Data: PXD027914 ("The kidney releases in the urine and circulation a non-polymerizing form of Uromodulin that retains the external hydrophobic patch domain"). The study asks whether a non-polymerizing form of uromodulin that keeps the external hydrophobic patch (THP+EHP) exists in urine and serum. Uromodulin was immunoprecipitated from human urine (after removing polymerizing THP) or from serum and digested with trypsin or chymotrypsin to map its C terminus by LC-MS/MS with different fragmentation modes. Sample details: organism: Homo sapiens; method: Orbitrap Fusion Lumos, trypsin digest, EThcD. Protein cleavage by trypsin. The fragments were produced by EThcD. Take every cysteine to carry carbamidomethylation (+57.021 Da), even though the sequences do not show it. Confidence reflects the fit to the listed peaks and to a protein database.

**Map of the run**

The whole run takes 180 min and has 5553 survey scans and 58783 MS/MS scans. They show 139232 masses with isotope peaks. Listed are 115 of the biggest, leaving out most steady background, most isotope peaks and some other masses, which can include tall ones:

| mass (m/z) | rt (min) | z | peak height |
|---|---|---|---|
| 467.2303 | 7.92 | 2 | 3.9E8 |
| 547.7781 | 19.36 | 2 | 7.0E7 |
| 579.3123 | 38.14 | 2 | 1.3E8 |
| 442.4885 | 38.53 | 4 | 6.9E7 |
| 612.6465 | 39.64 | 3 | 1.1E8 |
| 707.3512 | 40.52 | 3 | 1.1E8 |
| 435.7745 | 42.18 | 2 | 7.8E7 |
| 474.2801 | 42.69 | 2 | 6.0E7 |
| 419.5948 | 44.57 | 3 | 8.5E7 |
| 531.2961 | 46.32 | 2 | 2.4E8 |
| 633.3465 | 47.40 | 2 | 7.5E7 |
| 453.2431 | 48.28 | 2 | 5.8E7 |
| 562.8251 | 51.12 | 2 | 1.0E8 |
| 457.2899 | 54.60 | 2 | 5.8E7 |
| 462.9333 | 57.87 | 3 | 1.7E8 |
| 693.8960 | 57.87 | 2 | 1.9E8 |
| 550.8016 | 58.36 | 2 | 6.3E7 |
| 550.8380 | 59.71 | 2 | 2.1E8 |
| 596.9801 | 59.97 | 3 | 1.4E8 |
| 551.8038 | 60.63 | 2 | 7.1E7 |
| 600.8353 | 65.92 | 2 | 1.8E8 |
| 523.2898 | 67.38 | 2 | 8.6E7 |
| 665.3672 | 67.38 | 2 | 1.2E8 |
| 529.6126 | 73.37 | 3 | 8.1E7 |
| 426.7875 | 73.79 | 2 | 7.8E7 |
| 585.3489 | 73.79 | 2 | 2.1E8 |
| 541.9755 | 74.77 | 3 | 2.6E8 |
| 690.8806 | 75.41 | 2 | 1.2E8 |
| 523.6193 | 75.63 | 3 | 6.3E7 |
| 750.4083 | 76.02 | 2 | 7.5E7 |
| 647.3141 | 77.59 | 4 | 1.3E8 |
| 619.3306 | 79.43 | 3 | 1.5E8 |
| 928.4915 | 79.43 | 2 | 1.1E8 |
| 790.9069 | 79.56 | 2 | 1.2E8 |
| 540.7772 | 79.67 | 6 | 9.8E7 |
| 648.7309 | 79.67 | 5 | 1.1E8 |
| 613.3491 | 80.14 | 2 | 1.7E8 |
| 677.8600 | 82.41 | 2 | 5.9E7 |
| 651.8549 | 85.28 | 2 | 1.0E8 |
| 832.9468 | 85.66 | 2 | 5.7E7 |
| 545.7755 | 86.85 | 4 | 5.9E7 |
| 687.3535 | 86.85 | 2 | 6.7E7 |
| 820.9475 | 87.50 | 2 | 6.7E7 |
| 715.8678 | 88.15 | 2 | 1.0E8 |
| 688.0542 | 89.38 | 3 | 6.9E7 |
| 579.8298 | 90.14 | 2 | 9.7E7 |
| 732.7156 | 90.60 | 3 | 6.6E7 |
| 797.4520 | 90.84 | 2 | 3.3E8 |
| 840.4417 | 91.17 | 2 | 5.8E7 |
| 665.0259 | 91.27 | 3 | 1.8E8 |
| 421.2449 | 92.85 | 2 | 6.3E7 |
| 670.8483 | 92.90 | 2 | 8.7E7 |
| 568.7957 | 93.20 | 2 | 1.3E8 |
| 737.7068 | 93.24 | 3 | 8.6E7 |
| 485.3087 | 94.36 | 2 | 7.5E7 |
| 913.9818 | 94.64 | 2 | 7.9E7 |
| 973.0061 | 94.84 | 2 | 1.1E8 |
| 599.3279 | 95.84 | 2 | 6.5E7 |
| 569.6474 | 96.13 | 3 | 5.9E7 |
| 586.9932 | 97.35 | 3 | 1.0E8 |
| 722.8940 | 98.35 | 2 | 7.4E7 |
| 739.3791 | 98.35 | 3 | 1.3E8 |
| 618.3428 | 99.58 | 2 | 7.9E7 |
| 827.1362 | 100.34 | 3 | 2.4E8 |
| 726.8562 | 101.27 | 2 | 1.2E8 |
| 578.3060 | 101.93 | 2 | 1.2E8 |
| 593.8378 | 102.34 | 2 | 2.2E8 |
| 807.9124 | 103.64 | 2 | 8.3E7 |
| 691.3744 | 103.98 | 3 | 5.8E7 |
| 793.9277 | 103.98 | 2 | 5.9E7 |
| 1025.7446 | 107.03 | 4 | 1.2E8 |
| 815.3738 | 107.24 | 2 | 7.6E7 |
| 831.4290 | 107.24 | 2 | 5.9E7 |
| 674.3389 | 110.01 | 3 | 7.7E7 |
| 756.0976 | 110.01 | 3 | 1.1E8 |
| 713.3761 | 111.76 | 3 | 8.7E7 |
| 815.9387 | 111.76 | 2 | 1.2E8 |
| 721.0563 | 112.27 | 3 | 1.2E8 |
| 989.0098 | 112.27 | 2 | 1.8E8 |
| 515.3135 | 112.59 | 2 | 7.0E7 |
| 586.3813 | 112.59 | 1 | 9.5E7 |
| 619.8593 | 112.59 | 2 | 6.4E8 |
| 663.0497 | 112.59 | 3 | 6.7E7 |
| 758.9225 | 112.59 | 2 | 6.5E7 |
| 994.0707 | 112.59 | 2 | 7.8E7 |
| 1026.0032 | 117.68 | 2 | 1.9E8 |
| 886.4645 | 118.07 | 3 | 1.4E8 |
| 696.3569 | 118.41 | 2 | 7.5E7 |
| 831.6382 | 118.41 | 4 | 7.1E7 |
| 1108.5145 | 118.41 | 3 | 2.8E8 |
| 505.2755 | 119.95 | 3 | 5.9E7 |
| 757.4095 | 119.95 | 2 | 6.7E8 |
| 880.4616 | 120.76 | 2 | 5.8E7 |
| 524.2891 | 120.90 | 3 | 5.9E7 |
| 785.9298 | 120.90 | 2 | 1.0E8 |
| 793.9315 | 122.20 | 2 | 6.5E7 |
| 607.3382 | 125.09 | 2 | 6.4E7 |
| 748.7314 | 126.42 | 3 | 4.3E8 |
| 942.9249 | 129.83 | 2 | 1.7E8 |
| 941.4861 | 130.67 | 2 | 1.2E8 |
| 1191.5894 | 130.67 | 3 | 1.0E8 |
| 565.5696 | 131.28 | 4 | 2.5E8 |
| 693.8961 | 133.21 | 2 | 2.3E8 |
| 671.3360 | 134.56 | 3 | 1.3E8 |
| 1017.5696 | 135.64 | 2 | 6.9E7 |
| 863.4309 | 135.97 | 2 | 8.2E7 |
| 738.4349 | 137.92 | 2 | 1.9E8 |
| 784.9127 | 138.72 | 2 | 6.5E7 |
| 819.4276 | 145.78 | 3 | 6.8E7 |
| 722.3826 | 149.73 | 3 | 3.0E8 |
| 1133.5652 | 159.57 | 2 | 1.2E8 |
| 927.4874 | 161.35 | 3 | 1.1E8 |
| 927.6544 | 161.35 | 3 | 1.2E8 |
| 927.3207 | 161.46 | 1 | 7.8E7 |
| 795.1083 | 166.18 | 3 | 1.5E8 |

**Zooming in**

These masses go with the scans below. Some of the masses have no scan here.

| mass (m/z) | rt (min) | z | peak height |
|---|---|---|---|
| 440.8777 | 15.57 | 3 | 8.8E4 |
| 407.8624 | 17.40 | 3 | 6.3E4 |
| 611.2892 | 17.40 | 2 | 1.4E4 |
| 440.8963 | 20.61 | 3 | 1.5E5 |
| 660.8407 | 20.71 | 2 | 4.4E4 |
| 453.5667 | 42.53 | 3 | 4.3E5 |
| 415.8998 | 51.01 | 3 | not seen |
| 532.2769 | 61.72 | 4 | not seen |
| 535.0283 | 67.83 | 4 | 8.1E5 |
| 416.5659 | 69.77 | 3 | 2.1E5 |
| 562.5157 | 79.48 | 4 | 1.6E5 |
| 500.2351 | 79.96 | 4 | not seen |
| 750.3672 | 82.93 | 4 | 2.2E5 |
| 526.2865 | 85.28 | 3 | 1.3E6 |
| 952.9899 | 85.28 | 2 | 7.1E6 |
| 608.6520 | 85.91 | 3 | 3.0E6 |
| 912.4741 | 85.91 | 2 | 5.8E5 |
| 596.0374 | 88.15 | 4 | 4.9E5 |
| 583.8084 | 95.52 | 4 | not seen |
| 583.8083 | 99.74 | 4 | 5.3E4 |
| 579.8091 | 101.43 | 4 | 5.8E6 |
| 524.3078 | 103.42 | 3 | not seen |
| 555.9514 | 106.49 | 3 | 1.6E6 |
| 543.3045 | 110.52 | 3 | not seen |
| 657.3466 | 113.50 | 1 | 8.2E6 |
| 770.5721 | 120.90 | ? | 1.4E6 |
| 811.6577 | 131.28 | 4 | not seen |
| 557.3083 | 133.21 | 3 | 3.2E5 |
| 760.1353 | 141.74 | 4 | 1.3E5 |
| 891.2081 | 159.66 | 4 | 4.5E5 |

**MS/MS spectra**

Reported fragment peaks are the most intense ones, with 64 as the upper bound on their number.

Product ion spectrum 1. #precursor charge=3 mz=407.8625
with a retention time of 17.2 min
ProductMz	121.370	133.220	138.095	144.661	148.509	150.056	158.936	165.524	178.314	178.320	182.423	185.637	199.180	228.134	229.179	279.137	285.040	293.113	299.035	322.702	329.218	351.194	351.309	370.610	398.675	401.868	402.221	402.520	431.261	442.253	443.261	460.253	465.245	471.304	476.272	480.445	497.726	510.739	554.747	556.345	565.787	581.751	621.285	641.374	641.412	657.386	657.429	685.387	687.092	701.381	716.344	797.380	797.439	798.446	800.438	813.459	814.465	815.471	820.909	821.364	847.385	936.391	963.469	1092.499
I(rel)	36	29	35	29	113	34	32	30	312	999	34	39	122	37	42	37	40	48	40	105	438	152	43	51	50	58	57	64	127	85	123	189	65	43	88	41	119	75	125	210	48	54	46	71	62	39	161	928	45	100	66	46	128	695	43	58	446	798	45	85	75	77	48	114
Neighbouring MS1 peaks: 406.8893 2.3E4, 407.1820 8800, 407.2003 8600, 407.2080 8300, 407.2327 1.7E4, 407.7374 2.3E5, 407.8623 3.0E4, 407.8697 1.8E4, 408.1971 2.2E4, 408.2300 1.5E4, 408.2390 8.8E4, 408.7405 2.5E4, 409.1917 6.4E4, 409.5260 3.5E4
Peak assignments:
228.134: b(2)
402.221: z(3)
497.726: y(8)++
554.747: y(9)++
621.285: c(5)
716.344: z(6)
821.364: c(7)
847.385: z(7)
936.391: c(8)
1092.499: c(9)
Proposed sequence: LNMMNAEDRK (prob. 90%)

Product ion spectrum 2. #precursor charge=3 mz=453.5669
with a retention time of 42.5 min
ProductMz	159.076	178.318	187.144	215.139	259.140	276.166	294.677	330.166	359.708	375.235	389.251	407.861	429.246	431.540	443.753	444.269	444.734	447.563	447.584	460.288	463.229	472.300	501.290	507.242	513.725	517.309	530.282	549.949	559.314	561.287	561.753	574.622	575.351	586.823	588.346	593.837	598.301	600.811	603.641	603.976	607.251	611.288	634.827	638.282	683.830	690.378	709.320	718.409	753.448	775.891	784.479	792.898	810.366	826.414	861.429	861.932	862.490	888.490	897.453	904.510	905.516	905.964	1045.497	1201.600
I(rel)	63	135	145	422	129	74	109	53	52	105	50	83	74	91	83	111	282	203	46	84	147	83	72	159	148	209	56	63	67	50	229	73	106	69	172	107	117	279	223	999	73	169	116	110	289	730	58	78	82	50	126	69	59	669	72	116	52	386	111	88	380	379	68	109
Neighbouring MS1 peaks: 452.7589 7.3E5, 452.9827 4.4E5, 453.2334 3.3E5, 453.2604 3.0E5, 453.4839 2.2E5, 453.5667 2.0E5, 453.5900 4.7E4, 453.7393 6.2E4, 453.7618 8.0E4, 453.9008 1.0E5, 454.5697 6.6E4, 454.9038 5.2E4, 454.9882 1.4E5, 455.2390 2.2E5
Peak assignments:
159.076: b(2)
447.563: precursor-H2O+++
600.811: y(10)++
607.251: c(6)
753.448: z(6)
1045.497: c(10)
1201.600: c(11)
Proposed sequence: GTGNMELPLDRR (prob. 90%)

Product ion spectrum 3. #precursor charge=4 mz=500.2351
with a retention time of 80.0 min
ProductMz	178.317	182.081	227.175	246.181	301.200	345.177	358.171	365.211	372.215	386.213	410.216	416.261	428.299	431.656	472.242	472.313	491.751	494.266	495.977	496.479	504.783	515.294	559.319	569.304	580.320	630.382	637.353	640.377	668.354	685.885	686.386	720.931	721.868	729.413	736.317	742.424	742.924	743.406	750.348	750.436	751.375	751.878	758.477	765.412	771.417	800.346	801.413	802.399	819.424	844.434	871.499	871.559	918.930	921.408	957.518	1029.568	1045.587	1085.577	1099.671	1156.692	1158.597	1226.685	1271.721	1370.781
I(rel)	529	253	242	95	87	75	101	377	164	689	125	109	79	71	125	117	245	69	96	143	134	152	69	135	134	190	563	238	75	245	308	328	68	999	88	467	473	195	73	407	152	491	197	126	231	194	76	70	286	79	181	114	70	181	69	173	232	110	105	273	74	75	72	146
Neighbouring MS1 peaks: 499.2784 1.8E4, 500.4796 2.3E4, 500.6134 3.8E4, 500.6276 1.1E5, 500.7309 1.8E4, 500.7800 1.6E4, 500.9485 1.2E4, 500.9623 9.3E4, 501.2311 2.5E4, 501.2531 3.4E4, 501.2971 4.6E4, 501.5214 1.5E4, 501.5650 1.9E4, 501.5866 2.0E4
Peak assignments: nothing assigned
Proposed sequence: unassigned

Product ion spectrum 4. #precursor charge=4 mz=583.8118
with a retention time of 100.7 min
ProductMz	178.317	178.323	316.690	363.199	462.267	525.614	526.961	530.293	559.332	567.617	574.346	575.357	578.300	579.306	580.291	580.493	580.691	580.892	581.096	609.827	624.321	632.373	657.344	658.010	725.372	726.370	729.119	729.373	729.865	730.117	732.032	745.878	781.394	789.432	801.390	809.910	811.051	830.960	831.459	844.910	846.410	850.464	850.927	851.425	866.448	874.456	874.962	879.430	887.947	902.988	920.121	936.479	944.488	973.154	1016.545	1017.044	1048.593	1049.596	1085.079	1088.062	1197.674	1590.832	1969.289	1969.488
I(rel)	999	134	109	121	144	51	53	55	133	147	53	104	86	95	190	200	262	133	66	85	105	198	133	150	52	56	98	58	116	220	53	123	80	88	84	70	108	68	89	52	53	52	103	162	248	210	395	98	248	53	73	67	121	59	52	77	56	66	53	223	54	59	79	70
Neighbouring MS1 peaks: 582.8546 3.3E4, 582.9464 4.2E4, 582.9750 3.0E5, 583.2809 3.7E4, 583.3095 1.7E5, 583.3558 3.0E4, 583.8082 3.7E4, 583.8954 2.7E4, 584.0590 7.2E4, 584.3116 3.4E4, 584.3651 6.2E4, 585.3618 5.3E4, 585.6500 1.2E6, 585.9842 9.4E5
Peak assignments:
316.690: y(6)++
363.199: y(3)
462.267: y(4)
559.332: z(5)
567.617: b(16)+++
579.306: precursor-H2O++++
609.827: c(11)++
624.321: b(18)+++
632.373: y(6)
657.344: b(19)+++
789.432: y(15)++
801.390: b(15)++
809.910: c(15)++
830.960: z(16)++
831.459: z(16)++ isotope
850.927: b(16)++
851.425: b(16)++ isotope
879.430: b(17)++
887.947: c(17)++
902.988: z(18)++
944.488: c(18)++
1016.545: z(20)++
1017.044: z(20)++ isotope
1085.079: z(21)++
1088.062: c(21)++
Proposed sequence: M[Oxidation]HNISGVPVLHDGDLVGIVTSR (prob. 90%)

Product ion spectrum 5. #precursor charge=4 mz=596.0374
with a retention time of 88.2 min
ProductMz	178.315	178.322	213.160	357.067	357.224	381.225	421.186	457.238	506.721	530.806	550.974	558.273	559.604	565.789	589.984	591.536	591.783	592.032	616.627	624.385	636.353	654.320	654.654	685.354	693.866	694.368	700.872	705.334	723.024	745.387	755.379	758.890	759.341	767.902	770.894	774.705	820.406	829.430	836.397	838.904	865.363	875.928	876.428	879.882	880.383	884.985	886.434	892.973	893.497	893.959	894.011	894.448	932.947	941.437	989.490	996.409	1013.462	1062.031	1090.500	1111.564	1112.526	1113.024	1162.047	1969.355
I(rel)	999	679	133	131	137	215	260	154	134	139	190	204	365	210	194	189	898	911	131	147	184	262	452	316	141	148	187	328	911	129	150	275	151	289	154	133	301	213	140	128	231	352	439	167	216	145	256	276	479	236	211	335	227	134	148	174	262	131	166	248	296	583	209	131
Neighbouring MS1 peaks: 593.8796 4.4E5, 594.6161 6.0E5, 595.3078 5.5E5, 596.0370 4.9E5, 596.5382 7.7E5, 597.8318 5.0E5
Peak assignments:
357.224: c(4)
381.225: c(8)++
421.186: y(3)
457.238: b(13)+++
506.721: y(8)++
530.806: c(10)++
559.604: b(15)+++
591.536: precursor-H2O++++
591.783: precursor-NH3++++
592.032: precursor-NH3++++ isotope
616.627: b(17)+++
624.385: c(7)
636.353: c(12)++
654.320: b(18)+++
654.654: b(18)+++ isotope
685.354: b(13)++
693.866: c(13)++
694.368: c(13)++ isotope
705.334: y(6)
758.890: b(14)++
838.904: b(15)++
865.363: y(7)
875.928: c(16)++
876.428: c(16)++ isotope
879.882: z(14)++
880.383: z(14)++ isotope
932.947: c(17)++
989.490: c(18)++
996.409: z(8)
1013.462: z(17)++
1090.500: z(19)++
1112.526: c(20)++
1113.024: c(20)++ isotope
Proposed sequence: GKGPAPVHLWNPDFCGNIDMR (prob. 99%)

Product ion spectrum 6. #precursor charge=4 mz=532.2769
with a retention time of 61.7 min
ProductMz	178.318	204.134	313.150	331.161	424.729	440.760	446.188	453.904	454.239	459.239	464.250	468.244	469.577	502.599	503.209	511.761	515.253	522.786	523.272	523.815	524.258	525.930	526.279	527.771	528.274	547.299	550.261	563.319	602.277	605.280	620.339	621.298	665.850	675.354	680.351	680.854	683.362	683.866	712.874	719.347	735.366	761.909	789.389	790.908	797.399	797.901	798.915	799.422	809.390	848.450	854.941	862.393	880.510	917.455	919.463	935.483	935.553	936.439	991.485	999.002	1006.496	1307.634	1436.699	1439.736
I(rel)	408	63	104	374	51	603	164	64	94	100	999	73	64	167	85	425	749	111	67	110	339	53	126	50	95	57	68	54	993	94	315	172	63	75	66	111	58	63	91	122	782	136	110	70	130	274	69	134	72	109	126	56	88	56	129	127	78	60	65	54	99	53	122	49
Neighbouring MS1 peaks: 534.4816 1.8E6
Peak assignments:
469.577: b(14)+++
502.599: b(15)+++
526.279: b(16)+++
527.771: precursor-H2O++++
550.261: y(4)
605.280: z(5)
621.298: y(5)
675.354: b(13)++
683.866: c(13)++
761.909: c(15)++
809.390: z(16)++
854.941: c(17)++
991.485: z(19)++
Proposed sequence: KQVHNPEAAGGLFGVADYPR (prob. 90%)

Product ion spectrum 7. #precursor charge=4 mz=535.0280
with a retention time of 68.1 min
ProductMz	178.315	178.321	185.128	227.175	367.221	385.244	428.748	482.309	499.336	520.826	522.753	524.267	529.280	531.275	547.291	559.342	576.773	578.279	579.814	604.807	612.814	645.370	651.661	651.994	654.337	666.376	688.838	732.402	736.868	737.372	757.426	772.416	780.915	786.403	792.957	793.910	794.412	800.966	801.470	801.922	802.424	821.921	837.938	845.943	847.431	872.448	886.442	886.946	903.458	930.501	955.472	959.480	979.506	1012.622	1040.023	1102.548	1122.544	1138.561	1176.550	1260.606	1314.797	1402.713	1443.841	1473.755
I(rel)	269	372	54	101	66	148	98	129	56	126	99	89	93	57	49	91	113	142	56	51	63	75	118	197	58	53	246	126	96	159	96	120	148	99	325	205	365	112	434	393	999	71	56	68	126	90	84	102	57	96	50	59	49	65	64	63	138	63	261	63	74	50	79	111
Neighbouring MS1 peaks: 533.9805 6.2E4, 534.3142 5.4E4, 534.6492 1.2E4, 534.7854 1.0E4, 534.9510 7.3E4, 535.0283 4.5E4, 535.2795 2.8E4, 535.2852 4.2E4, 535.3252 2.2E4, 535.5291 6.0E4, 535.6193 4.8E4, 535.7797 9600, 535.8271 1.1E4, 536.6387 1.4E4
Peak assignments:
185.128: b(2)
367.221: z(3)
547.291: z(11)++
578.279: c(5)
604.807: z(12)++
612.814: y(12)++
651.661: y(18)+++
651.994: y(18)+++ isotope
654.337: z(13)++
666.376: z(6)
736.868: c(14)++
737.372: c(14)++ isotope
780.915: z(15)++
786.403: c(15)++
821.921: c(16)++
837.938: z(16)++
845.943: y(16)++
886.442: c(17)++
886.946: c(17)++ isotope
903.458: z(17)++
930.501: c(8)
1102.548: c(10)
Proposed sequence: LAMMNRPVDGEGLAVAEHVK (prob. 99%)

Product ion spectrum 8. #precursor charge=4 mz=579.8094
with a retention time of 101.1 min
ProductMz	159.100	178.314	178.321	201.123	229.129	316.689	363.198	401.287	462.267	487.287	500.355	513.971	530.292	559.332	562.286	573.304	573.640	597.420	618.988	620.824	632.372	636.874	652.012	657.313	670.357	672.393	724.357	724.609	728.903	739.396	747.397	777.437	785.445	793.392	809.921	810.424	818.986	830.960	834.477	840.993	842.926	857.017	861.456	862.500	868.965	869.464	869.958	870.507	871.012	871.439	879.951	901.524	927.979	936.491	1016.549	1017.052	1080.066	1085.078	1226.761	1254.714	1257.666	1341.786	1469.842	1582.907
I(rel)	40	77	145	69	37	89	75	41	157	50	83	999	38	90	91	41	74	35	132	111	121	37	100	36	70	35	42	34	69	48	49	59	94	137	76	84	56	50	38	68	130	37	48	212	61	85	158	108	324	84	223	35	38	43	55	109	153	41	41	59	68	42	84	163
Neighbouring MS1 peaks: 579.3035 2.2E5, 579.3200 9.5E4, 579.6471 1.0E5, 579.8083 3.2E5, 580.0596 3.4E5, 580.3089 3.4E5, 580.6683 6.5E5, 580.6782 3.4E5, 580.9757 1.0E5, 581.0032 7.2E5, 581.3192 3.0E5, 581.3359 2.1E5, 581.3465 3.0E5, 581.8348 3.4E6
Relative to scan 4, the neutral mass is about 16.01 Da lighter. Recurring here: that scan's y(3), y(4), y(6), y(6)++, z(5), z(16)++, z(20)++ and z(21)++. Shifted by that mass, divided by the ion's charge: scan 4's b(15)++ to 793.392, b(16)++ to 842.926, b(16)+++ to 562.286, b(17)++ to 871.439, b(18)+++ to 618.988.
Peak assignments:
159.100: z(1)
316.689: y(6)++
363.198: y(3)
462.267: y(4)
559.332: z(5)
562.286: b(16)+++
618.988: b(18)+++
632.372: y(6)
652.012: b(19)+++
657.313: c(6)
793.392: b(15)++
830.960: z(16)++
842.926: b(16)++
871.439: b(17)++
879.951: c(17)++
927.979: b(18)++
936.491: c(18)++
1016.549: z(20)++
1017.052: z(20)++ isotope
1080.066: c(21)++
1085.078: z(21)++
Proposed sequence: MHNISGVPVLHDGDLVGIVTSR (prob. 90%)

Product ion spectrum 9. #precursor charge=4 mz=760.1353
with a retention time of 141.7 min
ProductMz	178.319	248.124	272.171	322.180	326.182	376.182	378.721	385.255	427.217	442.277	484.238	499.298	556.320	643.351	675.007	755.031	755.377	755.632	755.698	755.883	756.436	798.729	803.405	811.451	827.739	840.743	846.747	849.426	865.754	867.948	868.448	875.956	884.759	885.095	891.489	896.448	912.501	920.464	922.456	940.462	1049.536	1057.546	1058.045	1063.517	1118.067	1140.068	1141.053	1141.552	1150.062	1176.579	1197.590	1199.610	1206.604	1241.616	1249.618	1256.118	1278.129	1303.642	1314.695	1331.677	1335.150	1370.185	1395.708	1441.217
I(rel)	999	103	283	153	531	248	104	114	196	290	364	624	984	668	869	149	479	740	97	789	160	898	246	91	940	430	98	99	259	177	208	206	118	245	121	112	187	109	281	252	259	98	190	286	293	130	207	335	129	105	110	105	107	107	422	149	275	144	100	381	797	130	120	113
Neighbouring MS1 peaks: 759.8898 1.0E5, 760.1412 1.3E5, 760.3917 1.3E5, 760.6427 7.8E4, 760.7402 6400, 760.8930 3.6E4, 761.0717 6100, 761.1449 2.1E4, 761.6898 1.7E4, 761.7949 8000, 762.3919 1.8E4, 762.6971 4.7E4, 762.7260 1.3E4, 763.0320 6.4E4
Peak assignments:
248.124: c(2)
272.171: y(2)
322.180: y(7)++
376.182: c(3)
378.721: y(8)++
385.255: y(3)
442.277: y(4)
499.298: y(5)
556.320: y(6)
643.351: y(7)
755.377: precursor-H2O++++
755.632: precursor-NH3++++
755.883: precursor-NH3++++ isotope
756.436: y(8)
798.729: b(21)+++
803.405: c(6)
811.451: z(9)
827.739: b(22)+++
846.747: b(23)+++
865.754: b(24)+++
867.948: z(18)++
868.448: z(18)++ isotope
875.956: y(18)++
884.759: b(25)+++
885.095: b(25)+++ isotope
912.501: z(10)
922.456: b(26)+++
940.462: c(7)
1049.536: z(21)++
1063.517: c(18)++
1118.067: z(22)++
1141.053: b(20)++
1141.552: b(20)++ isotope
1197.590: b(21)++
1199.610: z(13)
1249.618: c(22)++
1278.129: c(23)++
1303.642: c(10)
1314.695: y(14)
1331.677: z(25)++
1335.150: c(25)++
1395.708: z(26)++
Proposed sequence: ETQLWQHIYSEIGHVSAETALSGGGLPR with an M+1 precursor (prob. 90%)

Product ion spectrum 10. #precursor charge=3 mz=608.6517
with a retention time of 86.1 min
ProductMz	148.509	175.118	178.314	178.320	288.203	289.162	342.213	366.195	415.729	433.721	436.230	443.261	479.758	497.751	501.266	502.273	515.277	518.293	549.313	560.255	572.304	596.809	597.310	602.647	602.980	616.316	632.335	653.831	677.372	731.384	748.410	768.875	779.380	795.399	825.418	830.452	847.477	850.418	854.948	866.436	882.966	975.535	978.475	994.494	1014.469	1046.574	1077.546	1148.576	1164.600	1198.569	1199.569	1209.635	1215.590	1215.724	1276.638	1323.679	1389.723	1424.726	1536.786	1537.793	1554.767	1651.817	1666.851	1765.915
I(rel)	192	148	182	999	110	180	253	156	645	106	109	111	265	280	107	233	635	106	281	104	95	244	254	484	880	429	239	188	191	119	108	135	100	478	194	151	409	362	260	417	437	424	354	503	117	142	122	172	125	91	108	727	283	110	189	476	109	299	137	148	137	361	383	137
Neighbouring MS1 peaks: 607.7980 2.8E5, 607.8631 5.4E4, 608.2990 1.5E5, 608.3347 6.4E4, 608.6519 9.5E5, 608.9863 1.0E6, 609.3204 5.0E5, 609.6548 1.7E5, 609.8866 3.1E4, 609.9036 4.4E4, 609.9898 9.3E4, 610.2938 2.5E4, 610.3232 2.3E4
Peak assignments:
175.118: y(1)
288.203: y(2)
289.162: c(2)
366.195: b(6)++
415.729: b(7)++
433.721: y(7)++
436.230: c(3)
479.758: b(8)++
497.751: y(8)++
501.266: y(4)-NH3
502.273: z(4)
515.277: b(9)++
518.293: y(4)
549.313: c(4)
596.809: b(10)++
597.310: b(10)++ isotope
602.647: precursor-H2O+++
602.980: precursor-NH3+++
616.316: z(5)
632.335: y(5)
653.831: b(11)++
677.372: c(5)
731.384: b(6)
748.410: c(6)
768.875: b(13)++
779.380: z(6)
795.399: y(6)
825.418: b(14)++
830.452: b(7)
847.477: c(7)
850.418: z(7)
866.436: y(7)
975.535: c(8)
978.475: z(8)
994.494: y(8)
1046.574: c(9)
1077.546: z(9)
1148.576: z(10)
1164.600: y(10)
1209.635: c(10)
1276.638: z(11)
1323.679: c(11)
1389.723: z(12)
1424.726: c(12)
1536.786: z(13)
1537.793: z(13)+H
1651.817: z(14)
1666.851: c(14)
Proposed sequence: RDFIQAVQAYNTEIR (prob. 99%)

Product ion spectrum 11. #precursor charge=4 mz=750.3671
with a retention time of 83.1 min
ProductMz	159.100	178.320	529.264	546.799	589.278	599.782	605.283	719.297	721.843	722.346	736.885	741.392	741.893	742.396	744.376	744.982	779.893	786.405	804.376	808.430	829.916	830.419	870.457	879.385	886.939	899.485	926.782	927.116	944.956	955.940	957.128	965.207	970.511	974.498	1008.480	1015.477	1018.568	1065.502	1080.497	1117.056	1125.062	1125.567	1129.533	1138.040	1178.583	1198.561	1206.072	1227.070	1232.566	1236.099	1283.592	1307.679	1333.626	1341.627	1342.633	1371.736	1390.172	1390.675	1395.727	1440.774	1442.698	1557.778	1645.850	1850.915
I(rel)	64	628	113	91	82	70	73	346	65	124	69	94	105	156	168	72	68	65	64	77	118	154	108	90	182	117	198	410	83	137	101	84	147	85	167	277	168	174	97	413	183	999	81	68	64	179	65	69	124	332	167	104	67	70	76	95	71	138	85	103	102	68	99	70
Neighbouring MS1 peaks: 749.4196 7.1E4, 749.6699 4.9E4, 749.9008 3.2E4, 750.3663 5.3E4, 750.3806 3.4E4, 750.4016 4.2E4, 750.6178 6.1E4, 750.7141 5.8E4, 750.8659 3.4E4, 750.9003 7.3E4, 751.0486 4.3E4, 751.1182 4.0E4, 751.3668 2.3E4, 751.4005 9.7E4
Peak assignments:
529.264: z(4)
721.843: z(12)++
741.392: c(7)-H
742.396: c(7)
804.376: y(20)+++
829.916: c(15)++
830.419: c(15)++ isotope
870.457: z(7)
886.939: c(16)++
926.782: z(24)+++
927.116: z(24)+++ isotope
957.128: c(25)+++
970.511: c(9)
1008.480: c(18)++
1015.477: z(17)++
1065.502: c(19)++
1129.533: z(19)++
1178.583: c(21)++
1206.072: y(20)++
1236.099: c(22)++
1283.592: z(22)++
1307.679: c(12)
1341.627: z(11)
1342.633: z(11)+H
1557.778: c(14)
Proposed sequence: FGIVNGHVETVHSYTNDQNLIDNFHK (prob. 99%)

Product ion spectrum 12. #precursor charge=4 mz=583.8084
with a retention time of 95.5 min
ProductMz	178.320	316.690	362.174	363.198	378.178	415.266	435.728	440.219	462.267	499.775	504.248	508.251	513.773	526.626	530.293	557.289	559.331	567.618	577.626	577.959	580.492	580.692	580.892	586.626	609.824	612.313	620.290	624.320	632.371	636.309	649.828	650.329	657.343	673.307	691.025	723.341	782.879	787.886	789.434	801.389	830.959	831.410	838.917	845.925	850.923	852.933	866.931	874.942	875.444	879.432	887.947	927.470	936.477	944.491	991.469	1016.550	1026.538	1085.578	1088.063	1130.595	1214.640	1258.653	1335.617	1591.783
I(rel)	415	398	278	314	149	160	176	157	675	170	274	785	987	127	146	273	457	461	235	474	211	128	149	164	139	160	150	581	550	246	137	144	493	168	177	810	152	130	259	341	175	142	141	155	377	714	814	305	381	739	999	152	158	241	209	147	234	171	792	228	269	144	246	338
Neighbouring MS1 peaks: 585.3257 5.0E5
The same precursor as scan 4, but 5 min earlier. Shared peaks include scan 4's y(3), y(4), y(6), y(6)++, y(15)++, z(5), z(16)++ and z(20)++.
Peak assignments:
316.690: y(6)++
363.198: y(3)
378.178: b(7)++
462.267: y(4)
526.626: y(15)+++
559.331: z(5)
567.618: b(16)+++
586.626: b(17)+++
609.824: c(11)++
624.320: b(18)+++
632.371: y(6)
657.343: b(19)+++
673.307: c(6)
691.025: b(20)+++
789.434: y(15)++
801.389: b(15)++
830.959: z(16)++
850.923: b(16)++
879.432: b(17)++
887.947: c(17)++
927.470: b(18)-NH3++
944.491: c(18)++
1016.550: z(20)++
1088.063: c(21)++
Proposed sequence: M[Oxidation]HNISGVPVLHDGDLVGIVTSR (prob. 99%)
Apparently also in the isolation window: ALVNNMVQGVSQGFER/3 at m/z 583.63, with y(4) 508.251, y(5) 636.309, y(6) 723.341, b(10) 1026.538

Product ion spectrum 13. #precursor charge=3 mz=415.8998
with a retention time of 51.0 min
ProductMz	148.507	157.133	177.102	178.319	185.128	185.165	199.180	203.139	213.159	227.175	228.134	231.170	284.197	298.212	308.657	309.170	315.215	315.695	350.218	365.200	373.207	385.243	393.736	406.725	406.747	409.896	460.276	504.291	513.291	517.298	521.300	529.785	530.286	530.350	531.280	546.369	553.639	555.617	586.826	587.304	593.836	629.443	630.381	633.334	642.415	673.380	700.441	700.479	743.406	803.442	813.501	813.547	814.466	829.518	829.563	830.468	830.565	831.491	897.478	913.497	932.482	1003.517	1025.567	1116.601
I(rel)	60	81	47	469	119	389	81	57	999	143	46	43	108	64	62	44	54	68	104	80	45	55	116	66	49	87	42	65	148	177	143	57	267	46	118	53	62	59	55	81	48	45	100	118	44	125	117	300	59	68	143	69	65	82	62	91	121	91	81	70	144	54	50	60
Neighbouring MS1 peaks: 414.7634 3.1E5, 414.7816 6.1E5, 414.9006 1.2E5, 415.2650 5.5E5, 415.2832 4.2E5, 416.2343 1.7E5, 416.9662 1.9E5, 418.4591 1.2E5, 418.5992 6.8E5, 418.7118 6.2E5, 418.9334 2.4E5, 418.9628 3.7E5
Peak assignments:
177.102: a(2)
308.657: b(6)++
315.215: z(3)
315.695: y(6)++
350.218: c(3)
365.200: b(7)++
409.896: precursor-H2O+++
460.276: y(4)
504.291: c(5)
513.291: z(10)++
517.298: y(5)
521.300: y(10)++
586.826: z(11)++
630.381: y(6)
633.334: c(6)
743.406: z(7)
803.442: c(8)
897.478: z(9)
913.497: y(9)
932.482: c(9)
1003.517: c(10)
1025.567: z(10)
1116.601: c(11)
Proposed sequence: GFKGPELGEALK (prob. 70%); GFKGPELGEAIK (prob. 30%)

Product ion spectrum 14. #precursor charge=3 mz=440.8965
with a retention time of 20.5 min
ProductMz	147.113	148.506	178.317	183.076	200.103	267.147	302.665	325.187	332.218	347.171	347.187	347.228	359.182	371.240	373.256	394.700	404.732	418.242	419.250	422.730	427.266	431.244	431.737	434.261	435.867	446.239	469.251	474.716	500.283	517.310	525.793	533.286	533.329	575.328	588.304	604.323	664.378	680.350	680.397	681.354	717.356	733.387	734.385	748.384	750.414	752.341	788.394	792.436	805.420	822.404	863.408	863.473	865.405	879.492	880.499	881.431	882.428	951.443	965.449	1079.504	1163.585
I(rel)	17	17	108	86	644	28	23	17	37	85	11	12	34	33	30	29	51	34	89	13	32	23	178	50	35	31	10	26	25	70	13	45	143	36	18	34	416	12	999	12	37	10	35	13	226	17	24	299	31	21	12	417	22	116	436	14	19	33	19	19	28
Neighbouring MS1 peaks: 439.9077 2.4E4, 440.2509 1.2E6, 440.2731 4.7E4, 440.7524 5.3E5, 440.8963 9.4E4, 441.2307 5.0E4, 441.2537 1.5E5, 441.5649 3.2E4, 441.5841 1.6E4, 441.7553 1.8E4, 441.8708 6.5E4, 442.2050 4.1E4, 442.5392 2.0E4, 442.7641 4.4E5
Peak assignments:
267.147: y(4)++
302.665: y(5)++
359.182: b(6)++
371.240: c(3)
373.256: y(3)
394.700: b(7)++
474.716: b(8)++
500.283: c(4)
533.286: y(4)
588.304: z(5)
604.323: y(5)
717.356: b(6)
734.385: c(6)
788.394: b(7)
805.420: c(7)
822.404: z(7)
951.443: z(8)
965.449: c(8)
1079.504: z(9)
1163.585: c(10)
Proposed sequence: KPQEYAACVVR (prob. 90%)
Apparently also in the isolation window: AQFVSTVK/2 at m/z 440.25, with y(1) 147.113, b(2) 200.103, b(3) 347.171, y(3) 347.228, y(4) 434.261, b(4) 446.239, y(5) 533.329, y(6) 680.397, b(7) 733.387

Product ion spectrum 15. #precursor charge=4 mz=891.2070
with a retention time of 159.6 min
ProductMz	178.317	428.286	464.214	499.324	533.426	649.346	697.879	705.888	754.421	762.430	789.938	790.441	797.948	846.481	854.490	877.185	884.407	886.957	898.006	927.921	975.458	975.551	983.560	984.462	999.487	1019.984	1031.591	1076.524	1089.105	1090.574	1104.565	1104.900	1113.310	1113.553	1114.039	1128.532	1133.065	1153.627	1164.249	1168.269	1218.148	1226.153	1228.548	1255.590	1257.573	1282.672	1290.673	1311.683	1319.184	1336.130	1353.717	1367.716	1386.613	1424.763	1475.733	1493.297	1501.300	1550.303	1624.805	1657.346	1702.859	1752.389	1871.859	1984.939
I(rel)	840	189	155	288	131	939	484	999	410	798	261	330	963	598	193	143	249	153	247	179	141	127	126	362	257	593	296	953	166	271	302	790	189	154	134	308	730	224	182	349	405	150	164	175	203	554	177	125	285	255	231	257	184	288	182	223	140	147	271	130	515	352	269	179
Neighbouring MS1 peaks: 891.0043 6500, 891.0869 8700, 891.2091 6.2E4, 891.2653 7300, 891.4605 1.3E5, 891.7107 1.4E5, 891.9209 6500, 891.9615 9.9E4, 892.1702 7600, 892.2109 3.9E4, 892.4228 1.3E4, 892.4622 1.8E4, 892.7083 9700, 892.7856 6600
Peak assignments:
464.214: c(4)
649.346: y(12)++
697.879: z(13)++
705.888: y(13)++
754.421: z(14)++
762.430: y(14)++
789.938: z(15)++
790.441: z(15)++ isotope
797.948: y(15)++
846.481: z(16)++
854.490: y(16)++
884.407: b(16)++
886.957: precursor-NH3++++
898.006: y(17)++
927.921: b(17)++
975.458: b(18)-H2O++
984.462: b(18)++
999.487: c(9)
1019.984: b(19)++
1031.591: z(20)++
1076.524: b(20)++
1089.105: z(21)++
1104.565: z(31)+++
1104.900: z(31)+++ isotope
1128.532: c(10)
1133.065: b(21)++
1153.627: z(22)++
1164.249: y(32)+++
1218.148: z(23)++
1226.153: y(23)++
1257.573: c(11)
1282.672: z(24)++
1290.673: y(24)++
1319.184: y(25)++
1367.716: z(26)++
1386.613: c(12)
1550.303: z(29)++
1624.805: c(31)++
1702.859: c(32)++
1871.859: c(17)
1984.939: c(18)
Proposed sequence: AYDPDHLLGEEEDLGISLALIPTDTPGVEIGRR (prob. 99%)

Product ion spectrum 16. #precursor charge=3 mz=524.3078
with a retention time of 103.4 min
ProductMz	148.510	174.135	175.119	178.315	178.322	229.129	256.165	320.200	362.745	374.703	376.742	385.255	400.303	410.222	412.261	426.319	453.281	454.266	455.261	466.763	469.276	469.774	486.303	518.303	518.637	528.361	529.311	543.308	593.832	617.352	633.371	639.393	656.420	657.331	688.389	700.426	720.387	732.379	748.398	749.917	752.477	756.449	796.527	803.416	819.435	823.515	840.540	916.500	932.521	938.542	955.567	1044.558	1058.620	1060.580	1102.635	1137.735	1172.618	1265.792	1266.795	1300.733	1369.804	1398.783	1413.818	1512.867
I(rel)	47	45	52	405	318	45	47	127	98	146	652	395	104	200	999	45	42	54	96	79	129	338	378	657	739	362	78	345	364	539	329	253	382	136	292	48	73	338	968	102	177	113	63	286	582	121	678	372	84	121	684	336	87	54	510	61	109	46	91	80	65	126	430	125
Peak assignments:
174.135: c(1)
175.119: y(1)
320.200: b(5)++
374.703: y(6)++
376.742: b(6)++
385.255: y(3)
400.303: c(3)
410.222: y(7)++
412.261: b(7)++
466.763: y(8)++
469.276: y(4)-NH3
469.774: b(8)++
486.303: y(4)
518.303: precursor-H2O+++
518.637: precursor-H2O+++ isotope
528.361: c(4)
543.308: b(9)++
593.832: b(10)++
617.352: z(5)
633.371: y(5)
639.393: b(5)
656.420: c(5)
732.379: z(6)
748.398: y(6)
752.477: b(6)
803.416: z(7)
819.435: y(7)
823.515: b(7)
840.540: c(7)
916.500: z(8)
932.521: y(8)
938.542: b(8)
955.567: c(8)
1044.558: z(9)
1060.580: y(9)
1102.635: c(9)
1172.618: z(10)
1300.733: c(11)
1398.783: z(12)
1413.818: c(12)
Proposed sequence: RLLQQLADFTPLR (prob. 99%)

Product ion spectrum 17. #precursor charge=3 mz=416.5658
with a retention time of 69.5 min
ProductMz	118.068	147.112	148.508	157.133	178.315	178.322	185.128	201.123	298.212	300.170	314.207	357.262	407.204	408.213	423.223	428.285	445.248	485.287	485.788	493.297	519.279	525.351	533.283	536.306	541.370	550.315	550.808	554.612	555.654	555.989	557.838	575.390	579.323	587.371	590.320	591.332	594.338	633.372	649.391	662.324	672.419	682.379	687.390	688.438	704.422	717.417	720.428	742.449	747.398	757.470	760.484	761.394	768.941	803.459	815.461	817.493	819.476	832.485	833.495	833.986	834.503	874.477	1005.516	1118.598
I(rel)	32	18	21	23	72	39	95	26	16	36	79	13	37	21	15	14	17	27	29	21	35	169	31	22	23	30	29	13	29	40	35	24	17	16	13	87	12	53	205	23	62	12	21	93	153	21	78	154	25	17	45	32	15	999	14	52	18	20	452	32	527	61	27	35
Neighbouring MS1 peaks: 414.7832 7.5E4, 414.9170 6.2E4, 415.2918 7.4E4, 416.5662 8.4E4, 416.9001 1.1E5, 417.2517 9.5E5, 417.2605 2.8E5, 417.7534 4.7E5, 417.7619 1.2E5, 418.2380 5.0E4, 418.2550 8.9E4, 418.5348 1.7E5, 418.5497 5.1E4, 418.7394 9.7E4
Peak assignments:
147.112: y(1)
485.287: z(8)++
485.788: z(8)++ isotope
493.297: y(8)++
533.283: c(4)
550.808: y(9)++
587.371: z(5)
662.324: c(5)
717.417: z(6)+H
761.394: c(6)
874.477: c(7)
1005.516: c(8)
1118.598: c(9)
Proposed sequence: FDRPEVLMLK (prob. 90%)

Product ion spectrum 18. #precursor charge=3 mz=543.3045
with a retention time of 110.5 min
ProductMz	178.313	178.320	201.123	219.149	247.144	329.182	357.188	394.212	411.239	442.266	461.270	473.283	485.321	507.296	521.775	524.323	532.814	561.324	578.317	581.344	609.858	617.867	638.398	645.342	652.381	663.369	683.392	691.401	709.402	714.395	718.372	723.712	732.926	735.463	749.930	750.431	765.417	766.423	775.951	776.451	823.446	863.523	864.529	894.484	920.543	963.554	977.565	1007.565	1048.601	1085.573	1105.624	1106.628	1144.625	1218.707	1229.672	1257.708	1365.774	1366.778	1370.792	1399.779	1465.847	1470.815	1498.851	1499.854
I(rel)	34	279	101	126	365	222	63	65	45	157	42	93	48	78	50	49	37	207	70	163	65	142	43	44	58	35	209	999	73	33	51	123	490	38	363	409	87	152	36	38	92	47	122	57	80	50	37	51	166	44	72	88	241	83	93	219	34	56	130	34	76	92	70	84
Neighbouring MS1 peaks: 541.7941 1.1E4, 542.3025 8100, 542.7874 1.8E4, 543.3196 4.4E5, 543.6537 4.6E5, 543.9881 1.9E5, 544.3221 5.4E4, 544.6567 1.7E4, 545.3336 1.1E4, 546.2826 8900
Peak assignments:
201.123: b(2)
473.283: y(5)
714.395: y(14)++
1229.672: c(12)
1399.779: c(14)
1470.815: c(15)
Proposed sequence: SLLAETEVQAIGLGAR (prob. 90%)

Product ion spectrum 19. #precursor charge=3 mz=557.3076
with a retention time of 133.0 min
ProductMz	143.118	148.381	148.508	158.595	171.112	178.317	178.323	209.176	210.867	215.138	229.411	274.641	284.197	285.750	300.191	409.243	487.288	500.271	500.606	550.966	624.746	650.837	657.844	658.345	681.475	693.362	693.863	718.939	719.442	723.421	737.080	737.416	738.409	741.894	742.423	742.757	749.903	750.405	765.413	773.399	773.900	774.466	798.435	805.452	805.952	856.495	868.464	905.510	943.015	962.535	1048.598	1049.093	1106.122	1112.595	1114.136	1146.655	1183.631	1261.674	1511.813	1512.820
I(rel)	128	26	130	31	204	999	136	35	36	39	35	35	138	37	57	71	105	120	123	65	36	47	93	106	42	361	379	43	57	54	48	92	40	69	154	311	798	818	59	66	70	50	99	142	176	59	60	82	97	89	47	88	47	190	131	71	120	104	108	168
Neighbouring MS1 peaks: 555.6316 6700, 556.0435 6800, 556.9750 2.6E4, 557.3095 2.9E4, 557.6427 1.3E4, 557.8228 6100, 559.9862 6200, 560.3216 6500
Peak assignments: nothing assigned
Proposed sequence: no peptide assigned

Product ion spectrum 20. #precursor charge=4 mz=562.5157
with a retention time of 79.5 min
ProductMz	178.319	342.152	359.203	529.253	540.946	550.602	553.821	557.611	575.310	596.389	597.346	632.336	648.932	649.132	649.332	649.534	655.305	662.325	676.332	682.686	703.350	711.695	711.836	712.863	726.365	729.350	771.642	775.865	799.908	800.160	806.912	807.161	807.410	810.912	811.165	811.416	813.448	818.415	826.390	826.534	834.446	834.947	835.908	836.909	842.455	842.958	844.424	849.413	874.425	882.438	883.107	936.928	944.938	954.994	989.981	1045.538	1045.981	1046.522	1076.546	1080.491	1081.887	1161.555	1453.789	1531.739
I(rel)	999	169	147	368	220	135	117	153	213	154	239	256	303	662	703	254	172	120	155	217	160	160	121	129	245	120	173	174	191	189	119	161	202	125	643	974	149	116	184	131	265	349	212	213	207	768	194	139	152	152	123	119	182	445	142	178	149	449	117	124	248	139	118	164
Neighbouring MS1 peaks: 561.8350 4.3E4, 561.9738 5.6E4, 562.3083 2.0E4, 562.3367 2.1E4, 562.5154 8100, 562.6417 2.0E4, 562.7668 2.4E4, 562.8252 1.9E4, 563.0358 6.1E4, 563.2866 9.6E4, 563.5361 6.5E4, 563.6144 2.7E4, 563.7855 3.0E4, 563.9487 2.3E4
Peak assignments:
676.332: c(6)
936.928: z(16)++
944.938: y(16)++
1080.491: c(9)
Proposed sequence: MAVGHYQFEAIHPFTDGNGR (prob. 60%)

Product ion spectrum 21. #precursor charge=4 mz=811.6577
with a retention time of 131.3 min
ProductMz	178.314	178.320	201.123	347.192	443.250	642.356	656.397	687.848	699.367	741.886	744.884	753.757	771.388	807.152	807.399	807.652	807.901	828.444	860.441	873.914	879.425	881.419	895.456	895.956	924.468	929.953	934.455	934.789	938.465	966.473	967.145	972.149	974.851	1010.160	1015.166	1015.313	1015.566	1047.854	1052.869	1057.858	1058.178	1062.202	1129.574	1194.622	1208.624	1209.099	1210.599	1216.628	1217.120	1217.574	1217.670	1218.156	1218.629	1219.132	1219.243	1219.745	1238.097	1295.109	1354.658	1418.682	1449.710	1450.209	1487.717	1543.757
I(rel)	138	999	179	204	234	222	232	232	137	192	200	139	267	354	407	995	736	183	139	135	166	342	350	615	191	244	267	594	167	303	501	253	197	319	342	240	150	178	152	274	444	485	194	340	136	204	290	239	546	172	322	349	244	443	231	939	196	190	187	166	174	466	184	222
Peak assignments:
201.123: b(2)
347.192: c(3)
443.250: b(4)
656.397: c(6)
687.848: z(11)++
807.152: precursor-H2O++++
807.399: precursor-NH3++++
807.652: precursor-NH3++++ isotope
807.901: precursor-NH3++++ 2nd isotope
828.444: c(8)
881.419: y(14)++
929.953: z(15)++
934.455: y(25)+++
934.789: y(25)+++ isotope
966.473: y(16)++
972.149: y(26)+++
1015.166: y(27)+++
1295.109: z(23)++
1354.658: c(25)++
1418.682: c(26)++
1449.710: z(26)++
1450.209: z(26)++ isotope
1543.757: c(28)++
Proposed sequence: SLELPVDGTLDATGLNCPEPVMMLHQHIR (prob. 90%)

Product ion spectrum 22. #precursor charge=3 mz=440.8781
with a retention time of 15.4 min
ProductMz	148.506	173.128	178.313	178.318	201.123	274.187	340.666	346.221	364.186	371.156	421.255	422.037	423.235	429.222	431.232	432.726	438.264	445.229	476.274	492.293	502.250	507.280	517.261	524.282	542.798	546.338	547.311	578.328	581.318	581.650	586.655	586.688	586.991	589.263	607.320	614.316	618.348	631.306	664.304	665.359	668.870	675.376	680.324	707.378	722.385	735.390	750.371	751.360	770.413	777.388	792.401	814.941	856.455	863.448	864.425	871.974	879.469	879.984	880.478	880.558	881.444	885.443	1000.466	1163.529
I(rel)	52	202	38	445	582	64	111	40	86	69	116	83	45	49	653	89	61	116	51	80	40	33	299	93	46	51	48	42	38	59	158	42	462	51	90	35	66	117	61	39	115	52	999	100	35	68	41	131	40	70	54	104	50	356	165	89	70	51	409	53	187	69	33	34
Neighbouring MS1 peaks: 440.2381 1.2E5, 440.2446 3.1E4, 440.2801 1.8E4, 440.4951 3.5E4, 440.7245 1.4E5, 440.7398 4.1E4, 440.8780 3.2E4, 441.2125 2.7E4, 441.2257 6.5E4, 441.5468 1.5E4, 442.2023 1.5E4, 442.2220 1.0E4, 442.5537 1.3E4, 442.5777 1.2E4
Peak assignments: nothing assigned
Proposed sequence: no reliable match

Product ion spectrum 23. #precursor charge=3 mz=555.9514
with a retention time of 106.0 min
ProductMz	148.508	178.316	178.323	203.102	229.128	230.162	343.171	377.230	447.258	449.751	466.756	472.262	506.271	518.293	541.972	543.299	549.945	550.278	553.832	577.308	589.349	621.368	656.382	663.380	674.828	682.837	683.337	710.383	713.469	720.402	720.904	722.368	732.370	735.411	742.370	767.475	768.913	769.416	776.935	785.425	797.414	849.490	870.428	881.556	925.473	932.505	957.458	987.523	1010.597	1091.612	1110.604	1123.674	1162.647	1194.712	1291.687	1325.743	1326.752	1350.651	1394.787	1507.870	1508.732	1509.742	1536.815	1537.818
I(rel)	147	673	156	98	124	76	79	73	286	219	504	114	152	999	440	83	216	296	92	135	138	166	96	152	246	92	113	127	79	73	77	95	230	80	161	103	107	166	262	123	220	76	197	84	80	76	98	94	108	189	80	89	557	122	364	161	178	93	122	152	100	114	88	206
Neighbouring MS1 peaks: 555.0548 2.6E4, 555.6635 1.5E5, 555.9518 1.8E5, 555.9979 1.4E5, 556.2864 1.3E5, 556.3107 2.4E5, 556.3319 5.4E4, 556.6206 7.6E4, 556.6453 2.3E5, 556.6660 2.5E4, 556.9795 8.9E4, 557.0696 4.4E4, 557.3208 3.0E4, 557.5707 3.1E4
Peak assignments:
203.102: b(2)
549.945: precursor-H2O+++
550.278: precursor-H2O+++ isotope
674.828: z(11)++
682.837: y(11)++
683.337: y(11)++ isotope
710.383: c(6)
732.370: y(12)++
742.370: z(6)
797.414: c(7)
870.428: z(7)
925.473: c(8)
957.458: z(8)
1508.732: c(13)
1509.742: c(13) isotope
Proposed sequence: TTVFPFSQFVEAHR (prob. 90%)

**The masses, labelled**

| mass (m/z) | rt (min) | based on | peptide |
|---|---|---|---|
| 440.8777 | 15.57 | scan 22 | unassigned |
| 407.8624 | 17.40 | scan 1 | LNMMNAEDRK |
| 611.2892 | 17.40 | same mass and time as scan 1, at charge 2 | LNMMNAEDRK |
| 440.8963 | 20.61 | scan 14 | KPQEYAACVVR |
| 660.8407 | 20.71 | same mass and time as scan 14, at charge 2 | KPQEYAACVVR |
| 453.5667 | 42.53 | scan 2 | GTGNMELPLDRR |
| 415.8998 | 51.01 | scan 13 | GFKGPELGEALK (I or L uncertain) |
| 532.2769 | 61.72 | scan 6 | KQVHNPEAAGGLFGVADYPR |
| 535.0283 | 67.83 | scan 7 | LAMMNRPVDGEGLAVAEHVK |
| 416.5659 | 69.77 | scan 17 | FDRPEVLMLK |
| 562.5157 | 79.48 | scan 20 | MAVGHYQFEAIHPFTDGNGR (uncertain) |
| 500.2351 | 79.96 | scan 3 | unassigned |
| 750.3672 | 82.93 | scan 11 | FGIVNGHVETVHSYTNDQNLIDNFHK |
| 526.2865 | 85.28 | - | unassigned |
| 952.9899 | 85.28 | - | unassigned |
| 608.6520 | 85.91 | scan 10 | RDFIQAVQAYNTEIR |
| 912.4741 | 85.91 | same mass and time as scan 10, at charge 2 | RDFIQAVQAYNTEIR |
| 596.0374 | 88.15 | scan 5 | GKGPAPVHLWNPDFCGNIDMR |
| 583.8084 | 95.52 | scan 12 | M[Oxidation]HNISGVPVLHDGDLVGIVTSR |
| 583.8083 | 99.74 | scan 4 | M[Oxidation]HNISGVPVLHDGDLVGIVTSR |
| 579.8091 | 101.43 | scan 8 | MHNISGVPVLHDGDLVGIVTSR |
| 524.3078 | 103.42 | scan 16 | RLLQQLADFTPLR |
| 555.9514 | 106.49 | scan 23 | TTVFPFSQFVEAHR |
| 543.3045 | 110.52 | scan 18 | SLLAETEVQAIGLGAR |
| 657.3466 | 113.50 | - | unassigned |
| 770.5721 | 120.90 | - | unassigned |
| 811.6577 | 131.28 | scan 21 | SLELPVDGTLDATGLNCPEPVMMLHQHIR |
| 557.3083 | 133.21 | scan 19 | unassigned |
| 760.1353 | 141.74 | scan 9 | ETQLWQHIYSEIGHVSAETALSGGGLPR with an M+1 precursor |
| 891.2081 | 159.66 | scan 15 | AYDPDHLLGEEEDLGISLALIPTDTPGVEIGRR |